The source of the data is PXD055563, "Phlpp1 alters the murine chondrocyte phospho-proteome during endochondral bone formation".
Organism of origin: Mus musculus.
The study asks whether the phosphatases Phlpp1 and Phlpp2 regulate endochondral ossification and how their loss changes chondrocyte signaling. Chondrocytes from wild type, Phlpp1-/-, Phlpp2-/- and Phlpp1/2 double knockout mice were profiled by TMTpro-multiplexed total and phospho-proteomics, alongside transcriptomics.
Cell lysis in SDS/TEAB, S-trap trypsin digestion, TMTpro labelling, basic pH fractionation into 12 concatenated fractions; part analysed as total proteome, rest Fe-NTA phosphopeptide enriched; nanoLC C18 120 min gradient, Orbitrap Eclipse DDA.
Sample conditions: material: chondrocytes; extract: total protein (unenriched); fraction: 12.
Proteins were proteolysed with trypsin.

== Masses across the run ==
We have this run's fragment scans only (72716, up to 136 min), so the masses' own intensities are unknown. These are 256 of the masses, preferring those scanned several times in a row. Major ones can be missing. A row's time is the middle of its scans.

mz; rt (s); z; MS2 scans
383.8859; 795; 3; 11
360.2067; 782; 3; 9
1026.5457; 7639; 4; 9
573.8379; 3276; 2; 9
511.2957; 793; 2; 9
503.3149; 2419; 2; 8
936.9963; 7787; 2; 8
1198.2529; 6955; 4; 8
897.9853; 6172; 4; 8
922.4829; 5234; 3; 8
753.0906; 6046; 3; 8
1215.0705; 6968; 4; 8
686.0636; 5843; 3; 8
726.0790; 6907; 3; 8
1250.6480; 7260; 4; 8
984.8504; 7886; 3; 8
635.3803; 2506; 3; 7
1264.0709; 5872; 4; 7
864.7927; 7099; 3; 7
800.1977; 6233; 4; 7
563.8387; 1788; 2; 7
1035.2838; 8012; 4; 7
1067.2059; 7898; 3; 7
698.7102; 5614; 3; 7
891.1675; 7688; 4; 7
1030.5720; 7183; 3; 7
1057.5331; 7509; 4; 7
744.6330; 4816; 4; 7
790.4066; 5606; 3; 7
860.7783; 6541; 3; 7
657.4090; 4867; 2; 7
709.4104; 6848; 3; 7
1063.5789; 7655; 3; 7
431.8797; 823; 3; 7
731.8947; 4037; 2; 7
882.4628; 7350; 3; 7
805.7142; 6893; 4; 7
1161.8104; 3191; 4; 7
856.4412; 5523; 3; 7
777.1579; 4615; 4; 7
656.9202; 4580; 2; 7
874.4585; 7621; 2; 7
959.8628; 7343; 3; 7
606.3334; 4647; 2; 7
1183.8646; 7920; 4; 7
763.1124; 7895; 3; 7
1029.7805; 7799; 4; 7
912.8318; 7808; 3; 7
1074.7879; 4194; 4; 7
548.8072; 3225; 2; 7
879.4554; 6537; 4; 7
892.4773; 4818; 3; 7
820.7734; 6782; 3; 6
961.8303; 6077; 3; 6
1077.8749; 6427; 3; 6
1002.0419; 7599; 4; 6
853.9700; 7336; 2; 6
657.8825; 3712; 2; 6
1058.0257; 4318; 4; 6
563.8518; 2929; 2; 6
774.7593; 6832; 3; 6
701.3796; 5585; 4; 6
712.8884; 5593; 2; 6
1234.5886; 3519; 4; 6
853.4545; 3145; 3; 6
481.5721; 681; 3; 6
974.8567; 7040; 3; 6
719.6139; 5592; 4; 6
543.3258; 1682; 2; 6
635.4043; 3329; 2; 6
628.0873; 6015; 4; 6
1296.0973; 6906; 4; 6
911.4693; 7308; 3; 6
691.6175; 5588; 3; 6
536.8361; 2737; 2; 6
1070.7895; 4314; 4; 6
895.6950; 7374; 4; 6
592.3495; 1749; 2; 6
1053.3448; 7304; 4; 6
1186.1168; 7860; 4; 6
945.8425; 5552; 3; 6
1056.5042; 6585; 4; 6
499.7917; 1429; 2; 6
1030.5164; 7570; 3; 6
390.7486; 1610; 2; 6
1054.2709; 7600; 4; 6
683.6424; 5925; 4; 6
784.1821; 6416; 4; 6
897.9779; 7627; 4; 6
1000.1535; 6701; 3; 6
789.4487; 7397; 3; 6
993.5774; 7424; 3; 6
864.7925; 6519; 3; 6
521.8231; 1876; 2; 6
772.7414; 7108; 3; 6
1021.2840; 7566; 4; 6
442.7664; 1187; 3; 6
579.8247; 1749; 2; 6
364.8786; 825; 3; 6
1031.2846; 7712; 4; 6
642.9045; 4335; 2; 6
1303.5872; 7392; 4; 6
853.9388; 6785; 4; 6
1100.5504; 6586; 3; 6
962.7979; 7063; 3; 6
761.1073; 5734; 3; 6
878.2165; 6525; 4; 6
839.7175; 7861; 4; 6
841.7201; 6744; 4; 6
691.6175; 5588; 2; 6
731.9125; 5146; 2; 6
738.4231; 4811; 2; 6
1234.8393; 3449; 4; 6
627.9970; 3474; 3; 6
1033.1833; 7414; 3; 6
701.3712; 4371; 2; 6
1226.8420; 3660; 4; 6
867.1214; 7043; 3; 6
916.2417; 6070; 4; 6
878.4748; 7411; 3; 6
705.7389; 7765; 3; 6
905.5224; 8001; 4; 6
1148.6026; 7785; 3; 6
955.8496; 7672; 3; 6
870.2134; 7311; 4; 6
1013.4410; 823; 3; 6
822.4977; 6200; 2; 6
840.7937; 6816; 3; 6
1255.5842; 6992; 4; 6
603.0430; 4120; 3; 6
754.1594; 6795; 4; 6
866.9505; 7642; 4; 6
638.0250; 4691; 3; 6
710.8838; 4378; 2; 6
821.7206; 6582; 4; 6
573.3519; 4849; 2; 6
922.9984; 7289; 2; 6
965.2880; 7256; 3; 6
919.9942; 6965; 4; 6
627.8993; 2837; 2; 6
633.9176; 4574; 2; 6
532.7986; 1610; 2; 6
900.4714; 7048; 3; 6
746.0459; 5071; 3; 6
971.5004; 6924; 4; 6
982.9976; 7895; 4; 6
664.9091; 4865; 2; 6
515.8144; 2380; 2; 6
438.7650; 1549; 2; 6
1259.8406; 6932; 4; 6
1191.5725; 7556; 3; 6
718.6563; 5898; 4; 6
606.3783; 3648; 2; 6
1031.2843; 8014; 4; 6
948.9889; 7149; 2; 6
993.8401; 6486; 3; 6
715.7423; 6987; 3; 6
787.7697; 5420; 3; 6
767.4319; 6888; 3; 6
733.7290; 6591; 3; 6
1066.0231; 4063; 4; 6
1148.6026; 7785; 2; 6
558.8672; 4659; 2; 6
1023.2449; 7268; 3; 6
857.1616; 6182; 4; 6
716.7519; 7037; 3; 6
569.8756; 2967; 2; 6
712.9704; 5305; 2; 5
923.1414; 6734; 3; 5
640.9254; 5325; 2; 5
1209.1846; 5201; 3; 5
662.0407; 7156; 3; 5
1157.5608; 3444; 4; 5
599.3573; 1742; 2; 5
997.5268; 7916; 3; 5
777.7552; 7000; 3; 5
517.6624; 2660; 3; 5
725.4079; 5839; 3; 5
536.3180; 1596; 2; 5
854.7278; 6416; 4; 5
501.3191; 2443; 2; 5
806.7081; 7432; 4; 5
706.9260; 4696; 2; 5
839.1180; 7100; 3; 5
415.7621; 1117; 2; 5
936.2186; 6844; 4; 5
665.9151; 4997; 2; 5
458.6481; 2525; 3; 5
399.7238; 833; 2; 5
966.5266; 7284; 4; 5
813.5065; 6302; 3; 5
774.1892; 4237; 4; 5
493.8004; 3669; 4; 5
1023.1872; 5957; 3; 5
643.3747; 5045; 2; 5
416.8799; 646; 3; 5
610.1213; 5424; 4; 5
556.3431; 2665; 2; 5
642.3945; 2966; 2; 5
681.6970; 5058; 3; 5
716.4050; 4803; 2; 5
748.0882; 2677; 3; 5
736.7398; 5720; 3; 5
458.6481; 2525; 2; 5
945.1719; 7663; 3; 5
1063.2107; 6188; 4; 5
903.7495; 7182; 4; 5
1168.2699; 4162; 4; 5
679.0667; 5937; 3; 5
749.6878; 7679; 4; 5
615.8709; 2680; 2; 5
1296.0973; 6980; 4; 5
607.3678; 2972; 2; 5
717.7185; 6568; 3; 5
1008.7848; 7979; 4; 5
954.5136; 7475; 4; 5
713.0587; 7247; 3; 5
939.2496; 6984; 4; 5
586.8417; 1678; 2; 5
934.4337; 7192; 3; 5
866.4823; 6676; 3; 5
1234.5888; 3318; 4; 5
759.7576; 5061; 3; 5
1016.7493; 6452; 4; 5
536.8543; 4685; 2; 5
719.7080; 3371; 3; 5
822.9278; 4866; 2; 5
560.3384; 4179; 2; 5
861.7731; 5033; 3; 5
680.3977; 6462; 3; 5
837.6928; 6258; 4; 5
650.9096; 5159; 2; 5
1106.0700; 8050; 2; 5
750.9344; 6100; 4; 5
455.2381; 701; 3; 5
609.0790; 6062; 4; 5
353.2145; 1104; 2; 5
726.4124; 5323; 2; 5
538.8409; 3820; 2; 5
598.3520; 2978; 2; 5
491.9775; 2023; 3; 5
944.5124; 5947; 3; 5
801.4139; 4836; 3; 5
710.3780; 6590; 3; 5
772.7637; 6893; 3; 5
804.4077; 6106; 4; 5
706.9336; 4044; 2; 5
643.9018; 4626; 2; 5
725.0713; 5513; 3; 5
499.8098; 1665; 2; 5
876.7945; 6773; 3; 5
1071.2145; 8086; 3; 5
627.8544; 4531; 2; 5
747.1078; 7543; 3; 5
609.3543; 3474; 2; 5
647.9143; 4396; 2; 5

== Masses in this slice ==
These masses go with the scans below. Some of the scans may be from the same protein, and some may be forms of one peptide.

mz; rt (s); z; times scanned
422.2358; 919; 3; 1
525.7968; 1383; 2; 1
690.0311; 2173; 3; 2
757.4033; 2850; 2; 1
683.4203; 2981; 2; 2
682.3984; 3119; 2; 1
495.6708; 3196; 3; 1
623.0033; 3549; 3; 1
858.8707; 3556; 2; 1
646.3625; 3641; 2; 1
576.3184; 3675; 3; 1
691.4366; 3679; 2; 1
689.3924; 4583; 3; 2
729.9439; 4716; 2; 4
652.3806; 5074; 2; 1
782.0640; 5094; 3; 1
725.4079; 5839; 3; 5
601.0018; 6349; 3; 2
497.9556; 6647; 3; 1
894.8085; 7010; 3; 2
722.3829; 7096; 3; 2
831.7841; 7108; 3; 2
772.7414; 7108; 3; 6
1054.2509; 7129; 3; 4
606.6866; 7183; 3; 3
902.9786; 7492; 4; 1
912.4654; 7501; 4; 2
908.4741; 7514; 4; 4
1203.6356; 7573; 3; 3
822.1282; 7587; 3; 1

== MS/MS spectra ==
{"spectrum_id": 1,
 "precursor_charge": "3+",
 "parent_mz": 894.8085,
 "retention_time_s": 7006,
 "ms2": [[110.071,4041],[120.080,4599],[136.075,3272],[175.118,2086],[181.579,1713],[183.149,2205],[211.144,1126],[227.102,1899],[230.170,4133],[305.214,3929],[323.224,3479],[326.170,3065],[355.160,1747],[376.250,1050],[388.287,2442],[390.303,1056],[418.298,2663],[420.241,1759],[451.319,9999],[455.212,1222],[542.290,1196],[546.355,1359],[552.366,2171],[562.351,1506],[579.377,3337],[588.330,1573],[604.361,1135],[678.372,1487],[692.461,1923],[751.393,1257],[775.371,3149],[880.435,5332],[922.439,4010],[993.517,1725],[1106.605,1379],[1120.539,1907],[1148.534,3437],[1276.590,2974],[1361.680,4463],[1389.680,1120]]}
Peak assignments:
120.080  imm. F
305.214  whole tag
326.170  int. PLD
355.160  int. PEQ
451.319  y1
455.212  int. PLDE
562.351  y2-NH3
579.377  y2
692.461  y3
775.371  b6
922.439  b7
1120.539  a9
1148.534  b9
1276.590  b10
1361.680  a11
1389.680  b11
Peptide call: INDRFEFPEQLPLDEFLQK(tmtpro)
Chance of being right: 90%
Source protein: Ubiquitin carboxyl-terminal hydrolase 7 (Usp7, Q6A4J8)

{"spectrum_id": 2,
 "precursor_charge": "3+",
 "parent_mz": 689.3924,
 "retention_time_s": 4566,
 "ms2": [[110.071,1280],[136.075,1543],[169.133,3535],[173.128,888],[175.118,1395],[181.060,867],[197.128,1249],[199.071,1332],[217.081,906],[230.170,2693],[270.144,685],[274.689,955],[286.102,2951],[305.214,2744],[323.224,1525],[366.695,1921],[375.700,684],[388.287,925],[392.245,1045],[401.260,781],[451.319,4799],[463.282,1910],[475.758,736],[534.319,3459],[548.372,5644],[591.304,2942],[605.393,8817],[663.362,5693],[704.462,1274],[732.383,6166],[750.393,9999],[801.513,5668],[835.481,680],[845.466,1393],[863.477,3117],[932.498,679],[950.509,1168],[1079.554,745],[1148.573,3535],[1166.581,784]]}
Peak assignments:
169.133  int. VP-CO
197.128  int. VP
199.071  int. ES-H2O
217.081  int. ES
274.689  y2++
305.214  whole tag
392.245  b1
401.260  y5++
451.319  y1
463.282  b2
534.319  b3
548.372  y2
605.393  y3
663.362  b4
704.462  y4
732.383  b5-H2O
750.393  b5
801.513  y5
835.481  a6
845.466  b6-H2O
863.477  b6
932.498  b7-H2O
950.509  b7
1079.554  b8
1148.573  b9-H2O
1166.581  b9
Peptide call: (tmtpro)-SAAESISESVPVGPK(tmtpro)
Chance of being right: 99%
Source protein: Ubiquitin carboxyl-terminal hydrolase 5 (Usp5, P56399)

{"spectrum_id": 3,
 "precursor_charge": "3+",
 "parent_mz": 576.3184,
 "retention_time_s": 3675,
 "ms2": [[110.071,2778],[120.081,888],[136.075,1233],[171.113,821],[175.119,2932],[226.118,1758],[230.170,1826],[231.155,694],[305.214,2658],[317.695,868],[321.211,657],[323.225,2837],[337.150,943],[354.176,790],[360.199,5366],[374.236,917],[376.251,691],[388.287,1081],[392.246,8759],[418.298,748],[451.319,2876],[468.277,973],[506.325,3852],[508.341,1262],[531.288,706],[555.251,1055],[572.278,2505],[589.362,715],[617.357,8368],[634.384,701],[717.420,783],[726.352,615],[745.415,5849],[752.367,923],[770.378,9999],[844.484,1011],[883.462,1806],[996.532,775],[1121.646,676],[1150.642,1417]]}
Peak assignments:
175.119  y1
226.118  int. PQ
305.214  whole tag
354.176  int. PQQ
360.199  y3
392.246  b1
555.251  y5-NH3
572.278  y5
589.362  a3
617.357  b3
717.420  a4
745.415  b4
752.367  y7-H2O
770.378  y7
844.484  b5
883.462  y8
Peptide call: (tmtpro)-SPQQVLPTPDGQR
Chance of being right: 99%
Source protein: NADPH:adrenodoxin oxidoreductase, mitochondrial (Fdxr, Q61578)

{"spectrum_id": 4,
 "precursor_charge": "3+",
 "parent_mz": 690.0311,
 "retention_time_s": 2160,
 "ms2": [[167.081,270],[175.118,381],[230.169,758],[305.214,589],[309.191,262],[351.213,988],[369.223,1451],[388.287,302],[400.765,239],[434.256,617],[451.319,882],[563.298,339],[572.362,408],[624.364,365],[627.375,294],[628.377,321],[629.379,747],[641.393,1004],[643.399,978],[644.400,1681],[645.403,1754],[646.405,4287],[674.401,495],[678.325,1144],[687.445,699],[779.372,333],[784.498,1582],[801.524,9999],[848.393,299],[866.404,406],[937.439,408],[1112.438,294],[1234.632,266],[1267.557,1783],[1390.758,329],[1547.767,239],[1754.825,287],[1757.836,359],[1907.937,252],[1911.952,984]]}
Peak assignments:
305.214  whole tag
351.213  int. PPR
434.256  b1
451.319  y1
563.298  b2
678.325  b3
687.445  y3-NH3
779.372  b4
784.498  y4-NH3
801.524  y4
848.393  b5-H2O
866.404  b5
937.439  b6
1267.557  b10
1390.758  y11
Peptide call: (tmtpro)-EEDTSAGTGDPPRK(tmtpro)
Chance of being right: 99%
Source protein: Ubiquitin carboxyl-terminal hydrolase 5 (Usp5, P56399)

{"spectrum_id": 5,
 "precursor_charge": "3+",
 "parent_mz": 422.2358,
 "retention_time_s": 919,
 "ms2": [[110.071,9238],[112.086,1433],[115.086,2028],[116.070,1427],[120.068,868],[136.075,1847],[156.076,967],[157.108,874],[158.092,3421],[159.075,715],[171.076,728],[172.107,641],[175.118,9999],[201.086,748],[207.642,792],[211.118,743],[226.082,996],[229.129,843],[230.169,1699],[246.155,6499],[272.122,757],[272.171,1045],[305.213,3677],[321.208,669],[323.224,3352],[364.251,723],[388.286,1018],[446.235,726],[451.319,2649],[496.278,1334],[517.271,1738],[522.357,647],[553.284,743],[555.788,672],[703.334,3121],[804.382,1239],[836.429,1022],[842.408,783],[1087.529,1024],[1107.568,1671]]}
Peak assignments:
112.086  imm. R-NH3
157.108  y1-H2O
158.092  y1-NH3
175.118  y1
229.129  y2-NH3
246.155  y2
272.122  int. EAA
305.213  whole tag
446.235  y4
517.271  y5
703.334  y7
842.408  y8-NH3
Peptide call: (tmtpro)-TRGEAAEAR
Chance of being right: 99%
Source protein: A-kinase anchor protein 8 (Akap8, Q9DBR0)

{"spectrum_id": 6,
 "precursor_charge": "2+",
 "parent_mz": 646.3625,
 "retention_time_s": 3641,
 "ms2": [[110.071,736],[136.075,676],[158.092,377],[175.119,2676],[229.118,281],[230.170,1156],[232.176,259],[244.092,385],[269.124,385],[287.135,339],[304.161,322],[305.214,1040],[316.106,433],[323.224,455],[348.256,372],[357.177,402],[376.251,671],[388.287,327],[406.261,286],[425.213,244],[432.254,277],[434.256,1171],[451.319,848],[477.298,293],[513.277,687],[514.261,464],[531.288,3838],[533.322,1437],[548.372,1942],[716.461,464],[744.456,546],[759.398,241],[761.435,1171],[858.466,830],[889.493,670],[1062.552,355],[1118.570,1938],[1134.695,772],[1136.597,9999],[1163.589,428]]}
Peak assignments:
158.092  y1-NH3
175.119  y1
287.135  y2-NH3
304.161  y2
305.214  whole tag
357.177  int. LDQ
406.261  a1
434.256  b1
513.277  y4-H2O
514.261  y4-NH3
531.288  y4
533.322  b2
759.398  y6
761.435  b4
858.466  y7
889.493  b5
Peptide call: (tmtpro)-EVLDQVER
Chance of being right: 99%
Source protein: Proto-oncogene tyrosine-protein kinase Src (Src, P05480)

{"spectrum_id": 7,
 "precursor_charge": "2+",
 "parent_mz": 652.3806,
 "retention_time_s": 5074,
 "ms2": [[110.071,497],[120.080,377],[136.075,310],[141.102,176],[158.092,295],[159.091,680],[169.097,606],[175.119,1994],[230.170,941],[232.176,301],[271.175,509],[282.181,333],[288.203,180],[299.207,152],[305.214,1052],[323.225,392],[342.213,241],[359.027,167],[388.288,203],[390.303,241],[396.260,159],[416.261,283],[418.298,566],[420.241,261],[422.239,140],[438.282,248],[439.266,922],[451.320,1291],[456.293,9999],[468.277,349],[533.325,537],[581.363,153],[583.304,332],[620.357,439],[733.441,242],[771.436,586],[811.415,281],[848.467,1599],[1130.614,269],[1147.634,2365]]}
Peak assignments:
141.102  int. PA-CO
158.092  y1-NH3
169.097  int. PA
175.119  y1
271.175  y2-NH3
282.181  int. PAL
288.203  y2
305.214  whole tag
342.213  y3-NH3
390.303  a1
418.298  b1
438.282  y4-H2O
439.266  y4-NH3
456.293  y4
533.325  b2
620.357  b3
733.441  b4
771.436  y7
848.467  b5
Peptide call: (tmtpro)-LDSIDPALR
Chance of being right: 99%
Source protein: ATPase family AAA domain-containing protein 2 (Atad2, G3X963)

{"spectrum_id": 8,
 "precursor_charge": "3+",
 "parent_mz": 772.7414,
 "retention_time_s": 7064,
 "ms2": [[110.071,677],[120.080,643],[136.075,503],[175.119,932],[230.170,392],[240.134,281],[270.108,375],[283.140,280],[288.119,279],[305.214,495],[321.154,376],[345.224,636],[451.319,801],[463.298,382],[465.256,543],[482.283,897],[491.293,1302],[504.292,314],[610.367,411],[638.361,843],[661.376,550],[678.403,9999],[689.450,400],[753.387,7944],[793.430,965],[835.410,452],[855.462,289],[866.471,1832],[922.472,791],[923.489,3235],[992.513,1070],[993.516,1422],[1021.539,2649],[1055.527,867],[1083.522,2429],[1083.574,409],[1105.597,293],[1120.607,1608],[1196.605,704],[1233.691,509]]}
Peak assignments:
110.071  imm. H
120.080  imm. F
175.119  y1
305.214  whole tag
345.224  y3
463.298  a1
465.256  y4-NH3
482.283  y4
491.293  b1
504.292  int. PVHGI
610.367  a2
638.361  b2
661.376  y6-NH3
678.403  y6
753.387  b3
793.430  y7
866.471  b4
922.472  y8
923.489  b5
1021.539  y9
1055.527  a6
1083.522  b6
1120.607  y10
1196.605  b7
1233.691  y11
Peptide call: (tmtpro)-WFDIGC(cam)LVVEDPVHGIR
Chance of being right: 99%
Source protein: Protein PRRC1 (Prrc1, Q3UPH1)

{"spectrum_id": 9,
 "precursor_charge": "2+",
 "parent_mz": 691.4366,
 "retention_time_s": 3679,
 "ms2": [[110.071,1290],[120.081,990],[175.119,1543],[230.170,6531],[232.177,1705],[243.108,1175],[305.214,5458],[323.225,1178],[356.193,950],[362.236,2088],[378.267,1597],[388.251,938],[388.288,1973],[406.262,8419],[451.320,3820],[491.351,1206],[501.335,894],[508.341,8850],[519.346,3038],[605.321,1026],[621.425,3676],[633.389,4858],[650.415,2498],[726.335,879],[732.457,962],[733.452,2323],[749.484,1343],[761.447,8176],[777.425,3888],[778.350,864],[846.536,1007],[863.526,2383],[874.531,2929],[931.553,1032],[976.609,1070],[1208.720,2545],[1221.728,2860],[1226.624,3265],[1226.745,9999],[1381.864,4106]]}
Peak assignments:
243.108  int. NQ
305.214  whole tag
356.193  int. INQ
378.267  a1
406.262  b1
451.320  y1
491.351  a2
501.335  b2-H2O
508.341  y2
519.346  b2
621.425  y3
633.389  b3
732.457  y4-NH3
733.452  a4
749.484  y4
761.447  b4
846.536  a5
863.526  y5
874.531  b5
931.553  b6
976.609  y6
1381.864  precursor
Peptide call: (tmtpro)-TINQIGK(tmtpro)
Chance of being right: 99%
Source protein: Matrilin-1 (Matn1, P51942)

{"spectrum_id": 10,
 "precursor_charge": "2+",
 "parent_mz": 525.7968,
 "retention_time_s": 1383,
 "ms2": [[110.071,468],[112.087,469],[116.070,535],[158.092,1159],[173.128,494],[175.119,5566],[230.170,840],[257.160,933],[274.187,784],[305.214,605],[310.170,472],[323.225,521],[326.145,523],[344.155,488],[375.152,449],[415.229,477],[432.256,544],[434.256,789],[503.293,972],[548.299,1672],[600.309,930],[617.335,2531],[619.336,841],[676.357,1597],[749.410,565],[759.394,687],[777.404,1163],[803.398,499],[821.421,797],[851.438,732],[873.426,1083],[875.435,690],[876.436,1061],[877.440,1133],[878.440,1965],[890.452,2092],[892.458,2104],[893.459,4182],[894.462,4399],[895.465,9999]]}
Peak assignments:
112.087  imm. R-NH3
158.092  y1-NH3
175.119  y1
257.160  y2-NH3
274.187  y2
305.214  whole tag
344.155  int. NAGT
415.229  y4-NH3
432.256  y4
434.256  b1
503.293  y5
548.299  b2
600.309  y6-NH3
617.335  y6
619.336  b3
676.357  b4
749.410  a5
759.394  b5-H2O
777.404  b5
Peptide call: (tmtpro)-ENAGTVR
Chance of being right: 99%
Source protein: Protein pelota homolog (Pelo, Q80X73)

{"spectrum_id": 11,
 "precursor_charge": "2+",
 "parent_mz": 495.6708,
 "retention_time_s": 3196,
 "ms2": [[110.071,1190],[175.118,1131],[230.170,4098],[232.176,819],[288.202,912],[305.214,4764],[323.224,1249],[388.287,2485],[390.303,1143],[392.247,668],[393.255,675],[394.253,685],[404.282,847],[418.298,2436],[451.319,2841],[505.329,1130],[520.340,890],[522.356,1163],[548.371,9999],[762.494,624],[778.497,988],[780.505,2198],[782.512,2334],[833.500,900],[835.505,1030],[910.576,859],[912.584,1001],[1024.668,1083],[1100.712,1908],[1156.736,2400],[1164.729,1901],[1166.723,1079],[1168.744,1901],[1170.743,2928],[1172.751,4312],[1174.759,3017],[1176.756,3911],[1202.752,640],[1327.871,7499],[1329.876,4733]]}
Peak assignments: -
Peptide call: no peptide assigned

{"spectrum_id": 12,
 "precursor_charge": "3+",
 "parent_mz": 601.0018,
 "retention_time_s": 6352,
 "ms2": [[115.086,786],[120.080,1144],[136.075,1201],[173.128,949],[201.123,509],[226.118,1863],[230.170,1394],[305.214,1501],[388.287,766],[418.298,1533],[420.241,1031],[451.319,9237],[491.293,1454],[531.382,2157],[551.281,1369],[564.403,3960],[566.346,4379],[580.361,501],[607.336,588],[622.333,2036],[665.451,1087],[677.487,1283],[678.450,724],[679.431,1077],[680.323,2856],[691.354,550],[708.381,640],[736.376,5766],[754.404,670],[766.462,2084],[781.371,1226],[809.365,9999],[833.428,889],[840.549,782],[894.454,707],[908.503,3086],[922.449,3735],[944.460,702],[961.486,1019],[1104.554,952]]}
Peak assignments:
173.128  int. LS-CO
201.123  int. LS
305.214  whole tag
420.241  b1
451.319  y1
551.281  b2
566.346  y2
679.431  y3
680.323  b3
766.462  y4
781.371  a4
809.365  b4
894.454  a5
922.449  b5
1104.554  b7-H2O
Peptide call: (tmtpro)-DMEELLSLDK(tmtpro)
Chance of being right: 99%
Source protein: 1,5-anhydro-D-fructose reductase (Akr1e2, Q9DCT1)

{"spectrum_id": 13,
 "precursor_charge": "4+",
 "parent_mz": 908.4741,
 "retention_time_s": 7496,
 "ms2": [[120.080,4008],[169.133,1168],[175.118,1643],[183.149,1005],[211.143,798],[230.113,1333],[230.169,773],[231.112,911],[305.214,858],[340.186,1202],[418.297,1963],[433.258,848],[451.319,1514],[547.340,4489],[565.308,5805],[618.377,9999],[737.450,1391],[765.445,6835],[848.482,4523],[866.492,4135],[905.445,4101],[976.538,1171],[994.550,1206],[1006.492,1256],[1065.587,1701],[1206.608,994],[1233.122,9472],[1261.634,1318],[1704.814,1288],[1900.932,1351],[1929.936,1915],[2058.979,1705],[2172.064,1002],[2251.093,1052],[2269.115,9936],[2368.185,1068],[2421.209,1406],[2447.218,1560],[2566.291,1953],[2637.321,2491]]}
Peak assignments:
120.080  imm. F
175.118  y1
183.149  int. PL-CO
211.143  int. PL
230.113  int. TQ
305.214  whole tag
418.297  b1
547.340  b2
565.308  y4
618.377  b3
737.450  a4
765.445  b4
848.482  b5-H2O
866.492  b5
905.445  y7
976.538  b6-H2O
994.550  b6
1006.492  y8
1065.587  b7
1206.608  y10
1233.122  y21++
2058.979  y17
2172.064  y18
2251.093  y19-H2O
2269.115  y19
2368.185  y20
2447.218  y21-H2O
2566.291  y22
2637.321  y23
Peptide call: (tmtpro)-LEAFTQATPVPLEFVQQAQSLTPQDYNLR plus a sodium ion in place of a proton (+21.982 Da), site not determined
Chance of being right: 90%
Source protein: Protein PRRC1 (Prrc1, Q3UPH1)

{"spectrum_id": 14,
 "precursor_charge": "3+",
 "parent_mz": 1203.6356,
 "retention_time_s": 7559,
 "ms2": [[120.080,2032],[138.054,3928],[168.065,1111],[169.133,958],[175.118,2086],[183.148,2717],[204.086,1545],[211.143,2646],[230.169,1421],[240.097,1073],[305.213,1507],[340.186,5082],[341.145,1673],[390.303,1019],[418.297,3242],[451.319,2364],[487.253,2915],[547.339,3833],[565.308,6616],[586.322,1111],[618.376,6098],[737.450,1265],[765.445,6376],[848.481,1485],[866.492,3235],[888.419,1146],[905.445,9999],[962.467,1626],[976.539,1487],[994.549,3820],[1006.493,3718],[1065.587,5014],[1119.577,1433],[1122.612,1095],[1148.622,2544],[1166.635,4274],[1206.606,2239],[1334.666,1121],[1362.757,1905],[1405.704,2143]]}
Relative to scan 13, this peptide measures about 21.98 Da lighter. Shared peaks include that scan's b5, b6, b7, y1, y4, y7, y8 and y10.
Peak assignments:
120.080  imm. F
175.118  y1
183.148  int. PL-CO
211.143  int. PL
305.213  whole tag
340.186  int. PLE
341.145  int. PQD
390.303  a1
418.297  b1
487.253  int. PLEF
547.339  b2
565.308  y4
586.322  int. PLEFV
618.376  b3
737.450  a4
765.445  b4
848.481  b5-H2O
866.492  b5
888.419  y7-NH3
905.445  y7
976.539  b6-H2O
994.549  b6
1006.493  y8
1065.587  b7
1119.577  y9
1148.622  b8-H2O
1166.635  b8
1206.606  y10
1334.666  y11
1362.757  b10
1405.704  y12
Peptide call: (tmtpro)-LEAFTQATPVPLEFVQQAQSLTPQDYNLR
Chance of being right: 99%
Source protein: Protein PRRC1 (Prrc1, Q3UPH1)

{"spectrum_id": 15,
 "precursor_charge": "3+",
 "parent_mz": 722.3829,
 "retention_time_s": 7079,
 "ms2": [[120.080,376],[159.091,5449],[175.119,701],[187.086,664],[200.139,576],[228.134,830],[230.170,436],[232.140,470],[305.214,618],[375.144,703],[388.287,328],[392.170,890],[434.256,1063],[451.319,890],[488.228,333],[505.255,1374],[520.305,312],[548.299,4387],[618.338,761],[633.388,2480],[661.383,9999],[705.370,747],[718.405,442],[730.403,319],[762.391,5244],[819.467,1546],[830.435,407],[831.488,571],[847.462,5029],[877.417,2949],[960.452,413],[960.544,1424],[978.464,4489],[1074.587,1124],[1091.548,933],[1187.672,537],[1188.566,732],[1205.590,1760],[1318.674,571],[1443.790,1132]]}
Peak assignments:
159.091  imm. W
175.119  y1
200.139  int. NL-CO
228.134  int. NL
232.140  y2
305.214  whole tag
375.144  y3-NH3
392.170  y3
434.256  b1
488.228  y4-NH3
505.255  y4
520.305  a2
548.299  b2
618.338  y5
633.388  a3
661.383  b3
705.370  y6
762.391  y7
819.467  a4
830.435  b4-NH3
847.462  b4
877.417  y8
960.452  y9-H2O
960.544  b5
978.464  y9
1074.587  b6
1091.548  y10
1187.672  b7
1188.566  y11-NH3
1205.590  y11
1318.674  y12
Peptide call: (tmtpro)-ENLWLNLTDGSILC(cam)GR
Chance of being right: 99%
Source protein: Ubiquitin carboxyl-terminal hydrolase 5 (Usp5, P56399)

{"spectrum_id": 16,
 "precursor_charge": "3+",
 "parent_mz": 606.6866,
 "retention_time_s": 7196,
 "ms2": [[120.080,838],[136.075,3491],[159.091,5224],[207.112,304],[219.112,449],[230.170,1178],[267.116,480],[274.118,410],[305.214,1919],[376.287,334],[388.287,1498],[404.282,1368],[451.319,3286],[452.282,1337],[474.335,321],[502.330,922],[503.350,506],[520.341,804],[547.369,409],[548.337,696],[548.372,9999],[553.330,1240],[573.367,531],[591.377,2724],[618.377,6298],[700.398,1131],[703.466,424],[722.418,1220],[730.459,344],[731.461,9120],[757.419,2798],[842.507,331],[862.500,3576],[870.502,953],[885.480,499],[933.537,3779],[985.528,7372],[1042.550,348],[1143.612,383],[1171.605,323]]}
Peak assignments:
120.080  imm. F
159.091  imm. W
305.214  whole tag
451.319  y1
452.282  b1
548.372  y2
553.330  b2
700.398  b3
757.419  b4
842.507  a5
870.502  b5
985.528  b6
1143.612  a7
1171.605  b7
Peptide call: (tmtpro)-FTFGLDWVPK(tmtpro)
Chance of being right: 99%
Source protein: Ubiquitin carboxyl-terminal hydrolase 5 (Usp5, P56399)

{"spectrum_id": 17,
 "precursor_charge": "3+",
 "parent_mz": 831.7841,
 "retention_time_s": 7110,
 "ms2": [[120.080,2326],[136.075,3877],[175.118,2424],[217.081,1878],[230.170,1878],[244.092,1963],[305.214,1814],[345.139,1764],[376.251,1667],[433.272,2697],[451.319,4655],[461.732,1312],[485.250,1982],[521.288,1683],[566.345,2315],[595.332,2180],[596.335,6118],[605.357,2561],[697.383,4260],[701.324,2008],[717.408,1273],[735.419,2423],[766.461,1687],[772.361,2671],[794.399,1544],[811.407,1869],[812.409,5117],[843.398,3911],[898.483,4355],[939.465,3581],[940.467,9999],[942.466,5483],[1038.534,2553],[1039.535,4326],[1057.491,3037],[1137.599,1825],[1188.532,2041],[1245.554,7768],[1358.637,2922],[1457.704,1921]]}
Peak assignments: -
Peptide call: not identified
Seems to contain ions of: (tmtpro)-AGYTDQVVIGMDVAASEFYR (3+), giving y1 175.118, b2 433.272, y3 485.250, b3 596.335, b4 697.383, y5 701.324, y6 772.361, b5 812.409, y7 843.398, b6 940.467, y8 942.466, b7 1039.535, y9 1057.491, y10 1188.532, y11 1245.554, y12 1358.637, y13 1457.704

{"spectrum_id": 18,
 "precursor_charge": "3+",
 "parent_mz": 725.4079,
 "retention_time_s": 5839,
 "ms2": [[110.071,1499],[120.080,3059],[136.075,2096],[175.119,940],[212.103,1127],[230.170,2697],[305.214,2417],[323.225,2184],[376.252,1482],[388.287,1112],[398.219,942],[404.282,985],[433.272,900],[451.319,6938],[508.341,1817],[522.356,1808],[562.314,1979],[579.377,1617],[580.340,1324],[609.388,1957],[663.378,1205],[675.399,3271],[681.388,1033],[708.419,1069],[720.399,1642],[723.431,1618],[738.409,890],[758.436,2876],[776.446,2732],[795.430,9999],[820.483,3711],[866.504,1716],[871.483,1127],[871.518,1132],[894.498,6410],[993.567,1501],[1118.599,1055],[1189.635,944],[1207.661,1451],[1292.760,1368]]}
Peak assignments:
120.080  imm. F
212.103  int. PN
305.214  whole tag
376.252  b1
433.272  b2
451.319  y1
522.356  y2
580.340  b3
609.388  y3
663.378  b4-H2O
681.388  b4
720.399  b5-H2O
723.431  y4
738.409  b5
795.430  b6
820.483  y5
866.504  a7
871.483  y14++
894.498  b7
993.567  b8
1207.661  b10
Peptide call: (tmtpro)-AGFTGGVVVDFPNSAK(tmtpro)
Chance of being right: 99%
Source protein: 18S rRNA (guanine-N(7))-methyltransferase (Bud23, Q9CY21)

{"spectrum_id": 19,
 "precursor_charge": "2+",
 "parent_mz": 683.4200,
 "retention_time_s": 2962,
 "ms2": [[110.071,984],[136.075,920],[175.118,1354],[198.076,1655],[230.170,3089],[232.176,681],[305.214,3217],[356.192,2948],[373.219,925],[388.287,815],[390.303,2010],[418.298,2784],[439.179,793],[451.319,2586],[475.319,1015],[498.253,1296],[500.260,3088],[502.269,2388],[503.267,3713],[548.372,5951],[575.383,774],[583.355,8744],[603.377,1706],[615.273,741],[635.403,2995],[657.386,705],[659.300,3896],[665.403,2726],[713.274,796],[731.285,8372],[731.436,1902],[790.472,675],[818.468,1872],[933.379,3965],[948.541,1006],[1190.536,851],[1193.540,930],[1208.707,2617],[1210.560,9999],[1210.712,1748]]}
Peak assignments:
305.214  whole tag
390.303  a1
418.298  b1
451.319  y1
475.319  b2
548.372  y2
575.383  a3
603.377  b3
635.403  y3
731.436  b4
790.472  a5
818.468  b5
948.541  y6
Peptide call: (tmtpro)-LGQQSPK(tmtpro)
Chance of being right: 99%
Source protein: ATP-dependent RNA helicase DDX51 (Ddx51, Q6P9R1)

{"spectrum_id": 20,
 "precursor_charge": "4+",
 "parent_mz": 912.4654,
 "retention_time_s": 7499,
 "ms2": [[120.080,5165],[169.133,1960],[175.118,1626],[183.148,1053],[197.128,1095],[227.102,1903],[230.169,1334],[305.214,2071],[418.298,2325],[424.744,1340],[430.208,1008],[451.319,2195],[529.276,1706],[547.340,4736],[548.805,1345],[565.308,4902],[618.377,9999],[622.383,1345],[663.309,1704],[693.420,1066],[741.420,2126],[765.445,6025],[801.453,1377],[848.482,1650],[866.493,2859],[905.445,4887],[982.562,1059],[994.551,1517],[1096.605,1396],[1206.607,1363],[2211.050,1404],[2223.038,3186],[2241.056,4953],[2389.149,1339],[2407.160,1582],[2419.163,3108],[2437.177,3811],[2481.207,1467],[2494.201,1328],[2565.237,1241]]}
Peak assignments:
120.080  imm. F
169.133  int. PV-CO
175.118  y1
197.128  int. PV
305.214  whole tag
418.298  b1
547.340  b2
565.308  y4
618.377  b3
663.309  y5-NH3
765.445  b4
848.482  b5-H2O
866.493  b5
905.445  y7
994.551  b6
1206.607  y10
2481.207  y21
2565.237  y22-NH3
Peptide call: (tmtpro)-LEAFTQATPVPLEFVQQAQSLTPQDYNLR plus a calcium ion in place of two protons (+37.947 Da), site not determined
Chance of being right: 40%
Not ruled out: another sequence or form - 60%
Source protein: Protein PRRC1 (Prrc1, Q3UPH1), if the peptide is right

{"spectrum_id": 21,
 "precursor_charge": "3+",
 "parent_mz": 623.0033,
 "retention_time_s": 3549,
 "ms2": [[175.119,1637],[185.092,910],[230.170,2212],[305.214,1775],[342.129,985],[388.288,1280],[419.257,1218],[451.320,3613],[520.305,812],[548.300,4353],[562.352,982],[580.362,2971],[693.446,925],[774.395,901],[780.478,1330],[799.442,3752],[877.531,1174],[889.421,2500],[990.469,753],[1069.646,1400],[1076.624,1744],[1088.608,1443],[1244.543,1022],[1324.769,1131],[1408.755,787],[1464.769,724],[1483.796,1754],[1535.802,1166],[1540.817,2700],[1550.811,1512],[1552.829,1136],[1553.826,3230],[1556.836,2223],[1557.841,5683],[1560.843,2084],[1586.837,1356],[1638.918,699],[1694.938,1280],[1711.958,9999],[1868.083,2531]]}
Peak assignments:
305.214  whole tag
342.129  int. PED
419.257  b1
451.320  y1
520.305  a2
548.300  b2
562.352  y2-H2O
580.362  y2
693.446  y3
774.395  b4
780.478  y4
877.531  y5
889.421  b5
990.469  b6
Peptide call: (tmtpro)-NEPEDTPSIEK(tmtpro)
Chance of being right: 99%
Source protein: Transcription factor SOX-5 (Sox5, P35710)

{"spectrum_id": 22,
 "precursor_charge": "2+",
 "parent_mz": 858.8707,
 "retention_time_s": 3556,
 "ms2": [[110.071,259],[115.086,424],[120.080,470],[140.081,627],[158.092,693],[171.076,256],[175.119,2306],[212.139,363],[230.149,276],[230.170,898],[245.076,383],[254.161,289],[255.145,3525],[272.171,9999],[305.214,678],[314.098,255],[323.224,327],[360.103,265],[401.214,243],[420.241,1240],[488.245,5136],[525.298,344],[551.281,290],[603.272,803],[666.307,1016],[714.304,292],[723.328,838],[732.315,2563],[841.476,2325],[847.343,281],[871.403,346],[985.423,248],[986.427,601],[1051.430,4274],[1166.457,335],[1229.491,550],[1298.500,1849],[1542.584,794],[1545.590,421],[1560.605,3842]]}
Peak assignments:
120.080  imm. F
158.092  y1-NH3
175.119  y1
245.076  int. DE
254.161  y2-H2O
255.145  y2-NH3
272.171  y2
305.214  whole tag
360.103  int. DED
401.214  y3
420.241  b1
488.245  y4
551.281  b2
603.272  y5
666.307  b3
714.304  y6-H2O
723.328  b4
732.315  y6
847.343  y7
985.423  b6
1051.430  y9
1166.457  y10
1229.491  b8
Peptide call: (tmtpro)-DMDGFDEDSEPR
Chance of being right: 99%
Source protein: 45 kDa calcium-binding protein (Sdf4, Q61112)

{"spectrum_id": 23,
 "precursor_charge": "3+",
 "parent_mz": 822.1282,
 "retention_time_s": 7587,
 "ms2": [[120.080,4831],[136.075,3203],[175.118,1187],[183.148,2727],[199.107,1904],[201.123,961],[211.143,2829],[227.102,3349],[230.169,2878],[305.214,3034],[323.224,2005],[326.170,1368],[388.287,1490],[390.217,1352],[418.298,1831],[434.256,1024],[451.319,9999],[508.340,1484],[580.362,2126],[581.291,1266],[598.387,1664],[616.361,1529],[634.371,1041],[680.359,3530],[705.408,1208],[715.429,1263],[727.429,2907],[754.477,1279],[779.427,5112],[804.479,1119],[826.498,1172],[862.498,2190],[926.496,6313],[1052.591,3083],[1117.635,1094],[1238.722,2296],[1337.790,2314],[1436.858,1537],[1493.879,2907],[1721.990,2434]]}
Peak assignments:
120.080  imm. F
136.075  imm. Y
183.148  int. PL-CO
199.107  int. PE-CO
211.143  int. PL
227.102  int. PE
305.214  whole tag
326.170  int. PEV
434.256  b1
451.319  y1
580.362  y2
581.291  b2
616.361  b3-CH4SO
680.359  b3
715.429  b4-CH4SO
727.429  y3
779.427  b4
826.498  y4
862.498  b5-CH4SO
926.496  b5
1052.591  y6
Peptide call: (tmtpro)-EM(ox)VVFPLLYPEVFEK(tmtpro)
Chance of being right: 99%
Source protein: ATPase family AAA domain-containing protein 2 (Atad2, G3X963)

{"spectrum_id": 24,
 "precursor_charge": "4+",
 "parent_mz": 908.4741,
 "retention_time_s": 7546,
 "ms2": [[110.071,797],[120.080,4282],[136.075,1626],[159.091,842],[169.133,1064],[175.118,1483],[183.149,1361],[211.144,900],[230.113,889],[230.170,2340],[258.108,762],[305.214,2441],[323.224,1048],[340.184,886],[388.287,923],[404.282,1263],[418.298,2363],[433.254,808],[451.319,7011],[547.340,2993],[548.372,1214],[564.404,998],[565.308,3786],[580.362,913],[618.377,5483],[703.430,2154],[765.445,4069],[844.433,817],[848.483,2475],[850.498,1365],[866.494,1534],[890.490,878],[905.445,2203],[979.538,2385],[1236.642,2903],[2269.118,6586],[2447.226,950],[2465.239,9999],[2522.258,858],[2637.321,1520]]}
Peak assignments:
120.080  imm. F
136.075  imm. Y
175.118  y1
183.149  int. PL-CO
211.144  int. PL
230.113  int. TQ
305.214  whole tag
418.298  b1
547.340  b2
565.308  y4
618.377  b3
765.445  b4
848.483  b5-H2O
866.494  b5
905.445  y7
2269.118  y19
2447.226  y21-H2O
2465.239  y21
2637.321  y23
Peptide call: (tmtpro)-LEAFTQATPVPLEFVQQAQSLTPQDYNLR with a sodium ion in place of a proton (+21.982 Da); the site is not settled
Chance of being right: 40%
Not ruled out: another sequence or form - 60%
Source protein: Protein PRRC1 (Prrc1, Q3UPH1), if the peptide is right

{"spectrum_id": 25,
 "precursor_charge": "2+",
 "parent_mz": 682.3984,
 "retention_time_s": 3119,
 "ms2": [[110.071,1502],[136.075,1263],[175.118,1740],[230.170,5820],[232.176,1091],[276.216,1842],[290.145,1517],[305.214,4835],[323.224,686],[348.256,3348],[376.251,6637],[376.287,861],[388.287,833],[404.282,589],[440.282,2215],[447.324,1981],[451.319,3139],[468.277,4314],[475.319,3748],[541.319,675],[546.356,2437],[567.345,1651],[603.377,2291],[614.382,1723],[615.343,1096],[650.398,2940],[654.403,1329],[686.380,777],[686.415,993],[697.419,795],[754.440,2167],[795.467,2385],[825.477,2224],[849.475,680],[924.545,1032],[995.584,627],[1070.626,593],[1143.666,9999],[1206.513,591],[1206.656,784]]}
Peak assignments:
136.075  imm. Y
305.214  whole tag
348.256  a1
376.251  b1
447.324  a2
451.319  y1
475.319  b2
546.356  b3
603.377  b4
614.382  y2
650.398  precursor-CH4SO++
686.415  b5-CH4SO
697.419  y3-CH4SO
754.440  y4-CH4SO
825.477  y5-CH4SO
849.475  b6-CH4SO
924.545  y6-CH4SO
Peptide call: (tmtpro)-AVAGM(ox)YK(tmtpro)
Chance of being right: 99%
Source protein: Protein PRRC1 (Prrc1, Q3UPH1)

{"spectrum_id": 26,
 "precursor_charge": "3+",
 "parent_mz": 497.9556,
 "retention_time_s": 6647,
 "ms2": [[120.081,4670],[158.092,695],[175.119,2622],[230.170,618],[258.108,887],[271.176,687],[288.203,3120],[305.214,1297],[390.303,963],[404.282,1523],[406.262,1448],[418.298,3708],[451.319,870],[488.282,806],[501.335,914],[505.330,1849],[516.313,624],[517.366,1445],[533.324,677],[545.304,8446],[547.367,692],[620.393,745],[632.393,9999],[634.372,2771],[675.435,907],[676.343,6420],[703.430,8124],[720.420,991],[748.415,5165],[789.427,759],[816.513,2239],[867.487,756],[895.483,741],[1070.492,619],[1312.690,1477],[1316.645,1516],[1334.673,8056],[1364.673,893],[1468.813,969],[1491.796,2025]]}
Peak assignments:
158.092  y1-NH3
175.119  y1
258.108  int. GAE
271.176  y2-NH3
288.203  y2
305.214  whole tag
390.303  a1
418.298  b1
488.282  y4
517.366  b2
545.304  y5
632.393  b3
675.435  a4
676.343  y6
703.430  b4
789.427  y7
816.513  b5
Peptide call: (tmtpro)-LVDALMGAEIR
Chance of being right: 99%
Source protein: Protein deacetylase HDAC6 (Hdac6, Q9Z2V5)

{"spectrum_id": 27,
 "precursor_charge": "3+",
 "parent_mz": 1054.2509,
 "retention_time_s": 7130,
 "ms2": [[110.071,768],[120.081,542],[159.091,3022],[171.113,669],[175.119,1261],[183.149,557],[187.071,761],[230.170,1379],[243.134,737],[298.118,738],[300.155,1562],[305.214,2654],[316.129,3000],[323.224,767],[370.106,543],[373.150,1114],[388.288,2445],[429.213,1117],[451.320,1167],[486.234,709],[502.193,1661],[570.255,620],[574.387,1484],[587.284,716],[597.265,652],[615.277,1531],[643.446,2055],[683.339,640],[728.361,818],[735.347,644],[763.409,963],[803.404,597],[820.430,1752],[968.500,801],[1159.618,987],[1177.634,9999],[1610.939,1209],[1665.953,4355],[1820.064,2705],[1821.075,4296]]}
Peak assignments:
120.081  imm. F
159.091  imm. W
171.113  b2
175.119  y1
187.071  int. GE
243.134  int. EL
298.118  int. EW-H2O
300.155  b3
305.214  whole tag
316.129  int. EW
373.150  int. GEW
429.213  int. WEL
486.234  b4
502.193  int. GEWE
587.284  a5
597.265  b5-H2O
615.277  b5
643.446  int. PLK(tmtpro)
728.361  b6
763.409  y7
803.404  y8-NH3
820.430  y8
1159.618  y11-H2O
1177.634  y11
1820.064  y14
1821.075  y14 13C
Peptide call: IGEWELIQESGVPLK(tmtpro)PLFGPGYTGIR
Chance of being right: 90%
Source protein: Ubiquitin carboxyl-terminal hydrolase 5 (Usp5, P56399)

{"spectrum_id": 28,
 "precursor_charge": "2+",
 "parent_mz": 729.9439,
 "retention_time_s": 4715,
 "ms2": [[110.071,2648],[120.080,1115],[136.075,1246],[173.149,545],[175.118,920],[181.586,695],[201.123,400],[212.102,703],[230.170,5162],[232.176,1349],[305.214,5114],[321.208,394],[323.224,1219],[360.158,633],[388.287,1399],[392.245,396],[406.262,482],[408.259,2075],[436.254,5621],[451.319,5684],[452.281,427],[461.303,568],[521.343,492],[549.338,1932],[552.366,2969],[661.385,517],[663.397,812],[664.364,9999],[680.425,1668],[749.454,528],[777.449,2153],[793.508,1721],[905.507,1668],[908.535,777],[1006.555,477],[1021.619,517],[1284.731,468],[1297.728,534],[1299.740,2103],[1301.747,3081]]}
Peak assignments:
305.214  whole tag
408.259  a1
436.254  b1
451.319  y1
521.343  a2
549.338  b2
552.366  y2
663.397  y3-NH3
664.364  b3
680.425  y3
749.454  a4
777.449  b4
793.508  y4
905.507  b5
908.535  y5
1006.555  b6
1021.619  y6
Peptide call: (tmtpro)-MIDIQTK(tmtpro) as its M+2 isotope
Chance of being right: 99%
Source protein: 18S rRNA (guanine-N(7))-methyltransferase (Bud23, Q9CY21)

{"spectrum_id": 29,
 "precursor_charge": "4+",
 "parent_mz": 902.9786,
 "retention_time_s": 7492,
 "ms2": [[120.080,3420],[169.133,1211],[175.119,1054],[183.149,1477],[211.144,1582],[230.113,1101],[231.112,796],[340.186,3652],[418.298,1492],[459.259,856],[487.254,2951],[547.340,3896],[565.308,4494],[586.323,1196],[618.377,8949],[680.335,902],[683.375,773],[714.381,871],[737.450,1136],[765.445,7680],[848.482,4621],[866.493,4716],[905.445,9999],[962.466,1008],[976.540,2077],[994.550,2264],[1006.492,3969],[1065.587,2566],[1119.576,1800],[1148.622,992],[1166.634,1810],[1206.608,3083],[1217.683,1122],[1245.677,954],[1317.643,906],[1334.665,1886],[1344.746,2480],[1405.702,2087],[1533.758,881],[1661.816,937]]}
The same neutral mass as scan 14, in a different charge state. Shared peaks include that scan's y1, y4, y7, y8, y9, y10, y11 and y12.
Peak assignments:
120.080  imm. F
175.119  y1
183.149  int. PL-CO
211.144  int. PL
230.113  int. TQ
340.186  int. PLE
418.298  b1
487.254  int. PLEF
547.340  b2
565.308  y4
586.323  int. PLEFV
618.377  b3
680.335  y5
683.375  int. PVPLEF
714.381  int. PLEFVQ
737.450  a4
765.445  b4
848.482  b5-H2O
866.493  b5
905.445  y7
976.540  b6-H2O
994.550  b6
1006.492  y8
1065.587  b7
1119.576  y9
1148.622  b8-H2O
1166.634  b8
1206.608  y10
1245.677  b9-H2O
1317.643  y11-NH3
1334.665  y11
1344.746  b10-H2O
1405.702  y12
1533.758  y13
1661.816  y14
Peptide call: (tmtpro)-LEAFTQATPVPLEFVQQAQSLTPQDYNLR
Chance of being right: 99%
Source protein: Protein PRRC1 (Prrc1, Q3UPH1)

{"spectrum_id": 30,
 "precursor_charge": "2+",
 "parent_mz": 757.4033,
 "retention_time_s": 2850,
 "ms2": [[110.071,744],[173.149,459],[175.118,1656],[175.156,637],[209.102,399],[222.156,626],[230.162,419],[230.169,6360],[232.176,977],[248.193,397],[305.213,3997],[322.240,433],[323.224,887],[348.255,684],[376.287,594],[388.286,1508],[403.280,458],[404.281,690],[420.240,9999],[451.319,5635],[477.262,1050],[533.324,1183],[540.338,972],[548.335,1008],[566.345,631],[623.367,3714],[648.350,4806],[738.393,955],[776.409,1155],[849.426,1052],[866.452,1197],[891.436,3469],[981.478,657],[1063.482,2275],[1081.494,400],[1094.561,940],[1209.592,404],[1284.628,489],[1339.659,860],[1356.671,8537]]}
Peak assignments:
305.213  whole tag
420.240  b1
451.319  y1
533.324  b2
548.335  y2-H2O
566.345  y2
623.367  y3
648.350  b3
738.393  y4
776.409  b4
849.426  y5-NH3
866.452  y5
891.436  b5
981.478  y6
1063.482  b7
1094.561  y7
Peptide call: (tmtpro)-DLDQDGDK(tmtpro)
Chance of being right: 99%
Source protein: 45 kDa calcium-binding protein (Sdf4, Q61112)

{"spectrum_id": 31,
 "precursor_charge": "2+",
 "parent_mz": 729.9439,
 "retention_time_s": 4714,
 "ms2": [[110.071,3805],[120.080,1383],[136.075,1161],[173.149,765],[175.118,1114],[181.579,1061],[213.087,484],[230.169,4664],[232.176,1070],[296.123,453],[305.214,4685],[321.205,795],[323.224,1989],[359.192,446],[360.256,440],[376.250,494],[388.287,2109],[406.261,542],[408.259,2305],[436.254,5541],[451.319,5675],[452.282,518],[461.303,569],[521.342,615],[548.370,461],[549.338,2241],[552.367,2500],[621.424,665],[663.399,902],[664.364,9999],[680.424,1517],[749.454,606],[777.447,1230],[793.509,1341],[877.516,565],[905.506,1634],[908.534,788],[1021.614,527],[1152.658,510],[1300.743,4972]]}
Peak assignments:
305.214  whole tag
408.259  a1
436.254  b1
451.319  y1
521.342  a2
549.338  b2
552.367  y2
663.399  y3-NH3
664.364  b3
680.424  y3
749.454  a4
777.447  b4
793.509  y4
877.516  a5
905.506  b5
908.534  y5
1021.614  y6
Peptide call: (tmtpro)-MIDIQTK(tmtpro) as its M+2 isotope
Chance of being right: 99%
Source protein: 18S rRNA (guanine-N(7))-methyltransferase (Bud23, Q9CY21)

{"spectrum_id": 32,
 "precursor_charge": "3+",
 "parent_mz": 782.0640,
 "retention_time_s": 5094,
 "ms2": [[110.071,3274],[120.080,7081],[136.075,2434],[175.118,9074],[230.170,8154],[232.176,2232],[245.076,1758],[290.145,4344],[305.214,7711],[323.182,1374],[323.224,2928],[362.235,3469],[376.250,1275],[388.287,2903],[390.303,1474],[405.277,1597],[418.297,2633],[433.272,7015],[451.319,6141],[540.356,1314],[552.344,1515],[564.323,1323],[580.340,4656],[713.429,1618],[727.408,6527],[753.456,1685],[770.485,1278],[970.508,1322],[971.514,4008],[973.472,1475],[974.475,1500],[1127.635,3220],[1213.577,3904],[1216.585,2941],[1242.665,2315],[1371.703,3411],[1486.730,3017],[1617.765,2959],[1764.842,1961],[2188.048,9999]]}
Peak assignments:
120.080  imm. F
136.075  imm. Y
175.118  y1
245.076  int. DE
305.214  whole tag
362.235  b1
405.277  a2
433.272  b2
552.344  a3
564.323  y6++
580.340  b3
727.408  b4
753.456  y3-NH3
770.485  y3
973.472  b6
974.475  b6 13C
1127.635  y6
1242.665  y7
1371.703  y8
1486.730  y9
1617.765  y10
1764.842  y11
Peptide call: (tmtpro)-GAFFMDEDEEVYK(tmtpro)R
Chance of being right: 99%
Source protein: Microfibrillar-associated protein 1A (Mfap1a, C0HKD8)

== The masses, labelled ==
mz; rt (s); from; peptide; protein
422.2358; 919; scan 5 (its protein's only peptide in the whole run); (tmtpro)-TRGEAAEAR; Akap8 (rests on one peptide)
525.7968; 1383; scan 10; (tmtpro)-ENAGTVR; Pelo
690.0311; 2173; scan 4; (tmtpro)-EEDTSAGTGDPPRK(tmtpro); Usp5
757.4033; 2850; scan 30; (tmtpro)-DLDQDGDK(tmtpro); Sdf4
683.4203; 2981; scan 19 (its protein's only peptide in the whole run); (tmtpro)-LGQQSPK(tmtpro); Ddx51 (rests on one peptide)
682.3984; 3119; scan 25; (tmtpro)-AVAGM(ox)YK(tmtpro); Prrc1
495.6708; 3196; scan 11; not assigned; -
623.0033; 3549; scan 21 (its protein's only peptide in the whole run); (tmtpro)-NEPEDTPSIEK(tmtpro); Sox5 (rests on one peptide)
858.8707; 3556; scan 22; (tmtpro)-DMDGFDEDSEPR; Sdf4
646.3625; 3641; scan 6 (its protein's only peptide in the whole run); (tmtpro)-EVLDQVER; Src (rests on one peptide)
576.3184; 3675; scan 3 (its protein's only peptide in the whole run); (tmtpro)-SPQQVLPTPDGQR; Fdxr (rests on one peptide)
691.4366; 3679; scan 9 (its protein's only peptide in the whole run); (tmtpro)-TINQIGK(tmtpro); Matn1 (rests on one peptide)
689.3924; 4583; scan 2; (tmtpro)-SAAESISESVPVGPK(tmtpro); Usp5
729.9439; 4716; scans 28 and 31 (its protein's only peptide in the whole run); (tmtpro)-MIDIQTK(tmtpro) as its M+2 isotope; Bud23 (rests on one peptide)
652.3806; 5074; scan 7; (tmtpro)-LDSIDPALR; Atad2
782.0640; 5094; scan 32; (tmtpro)-GAFFMDEDEEVYK(tmtpro)R; Mfap1a
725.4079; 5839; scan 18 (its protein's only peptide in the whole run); (tmtpro)-AGFTGGVVVDFPNSAK(tmtpro); Bud23 (rests on one peptide)
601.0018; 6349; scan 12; (tmtpro)-DMEELLSLDK(tmtpro); Akr1e2
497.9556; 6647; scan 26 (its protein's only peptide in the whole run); (tmtpro)-LVDALMGAEIR; Hdac6 (rests on one peptide)
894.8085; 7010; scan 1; INDRFEFPEQLPLDEFLQK(tmtpro); Usp7
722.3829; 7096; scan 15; (tmtpro)-ENLWLNLTDGSILC(cam)GR; Usp5
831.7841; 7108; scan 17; not assigned; -
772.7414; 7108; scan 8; (tmtpro)-WFDIGC(cam)LVVEDPVHGIR; Prrc1
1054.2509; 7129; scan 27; IGEWELIQESGVPLK(tmtpro)PLFGPGYTGIR; Usp5
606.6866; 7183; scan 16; (tmtpro)-FTFGLDWVPK(tmtpro); Usp5
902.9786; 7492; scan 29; (tmtpro)-LEAFTQATPVPLEFVQQAQSLTPQDYNLR; Prrc1
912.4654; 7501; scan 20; (tmtpro)-LEAFTQATPVPLEFVQQAQSLTPQDYNLR with a calcium ion in place of two protons (+37.947 Da); the site is not settled (only a guess); Prrc1, if the peptide is right
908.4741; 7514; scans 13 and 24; (tmtpro)-LEAFTQATPVPLEFVQQAQSLTPQDYNLR and a sodium ion in place of a proton (+21.982 Da), position not fixed by the fragments; Prrc1
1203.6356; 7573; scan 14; (tmtpro)-LEAFTQATPVPLEFVQQAQSLTPQDYNLR; Prrc1
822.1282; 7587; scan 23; (tmtpro)-EM(ox)VVFPLLYPEVFEK(tmtpro); Atad2

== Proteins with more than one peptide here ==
- Scans 2, 4, 15, 16 and 27: 5 peptides of Ubiquitin carboxyl-terminal hydrolase 5 (Usp5, P56399). These scans cover residues 81-94, 206-221, 304-329, 576-585 and 779-793 of its 858 residues.
- Scans 7 and 23: 2 peptides of ATPase family AAA domain-containing protein 2 (Atad2, G3X963). These scans cover residues 419-433 and 556-564 of its 1364 residues.
- Scans 8, 13, 14, 25 and 29: 3 peptides of Protein PRRC1 (Prrc1, Q3UPH1). These scans cover residues 341-386 and 429-435 of its 443 residues. Scans 20 and 24 may belong here too.
- Scans 18, 28 and 31: 2 peptides of 18S rRNA (guanine-N(7))-methyltransferase (Bud23, Q9CY21). These scans cover residues 32-38 and 181-196 of its 281 residues.
- Scans 22 and 30: 2 peptides of 45 kDa calcium-binding protein (Sdf4, Q61112). These scans cover residues 85-96 and 243-250 of its 361 residues.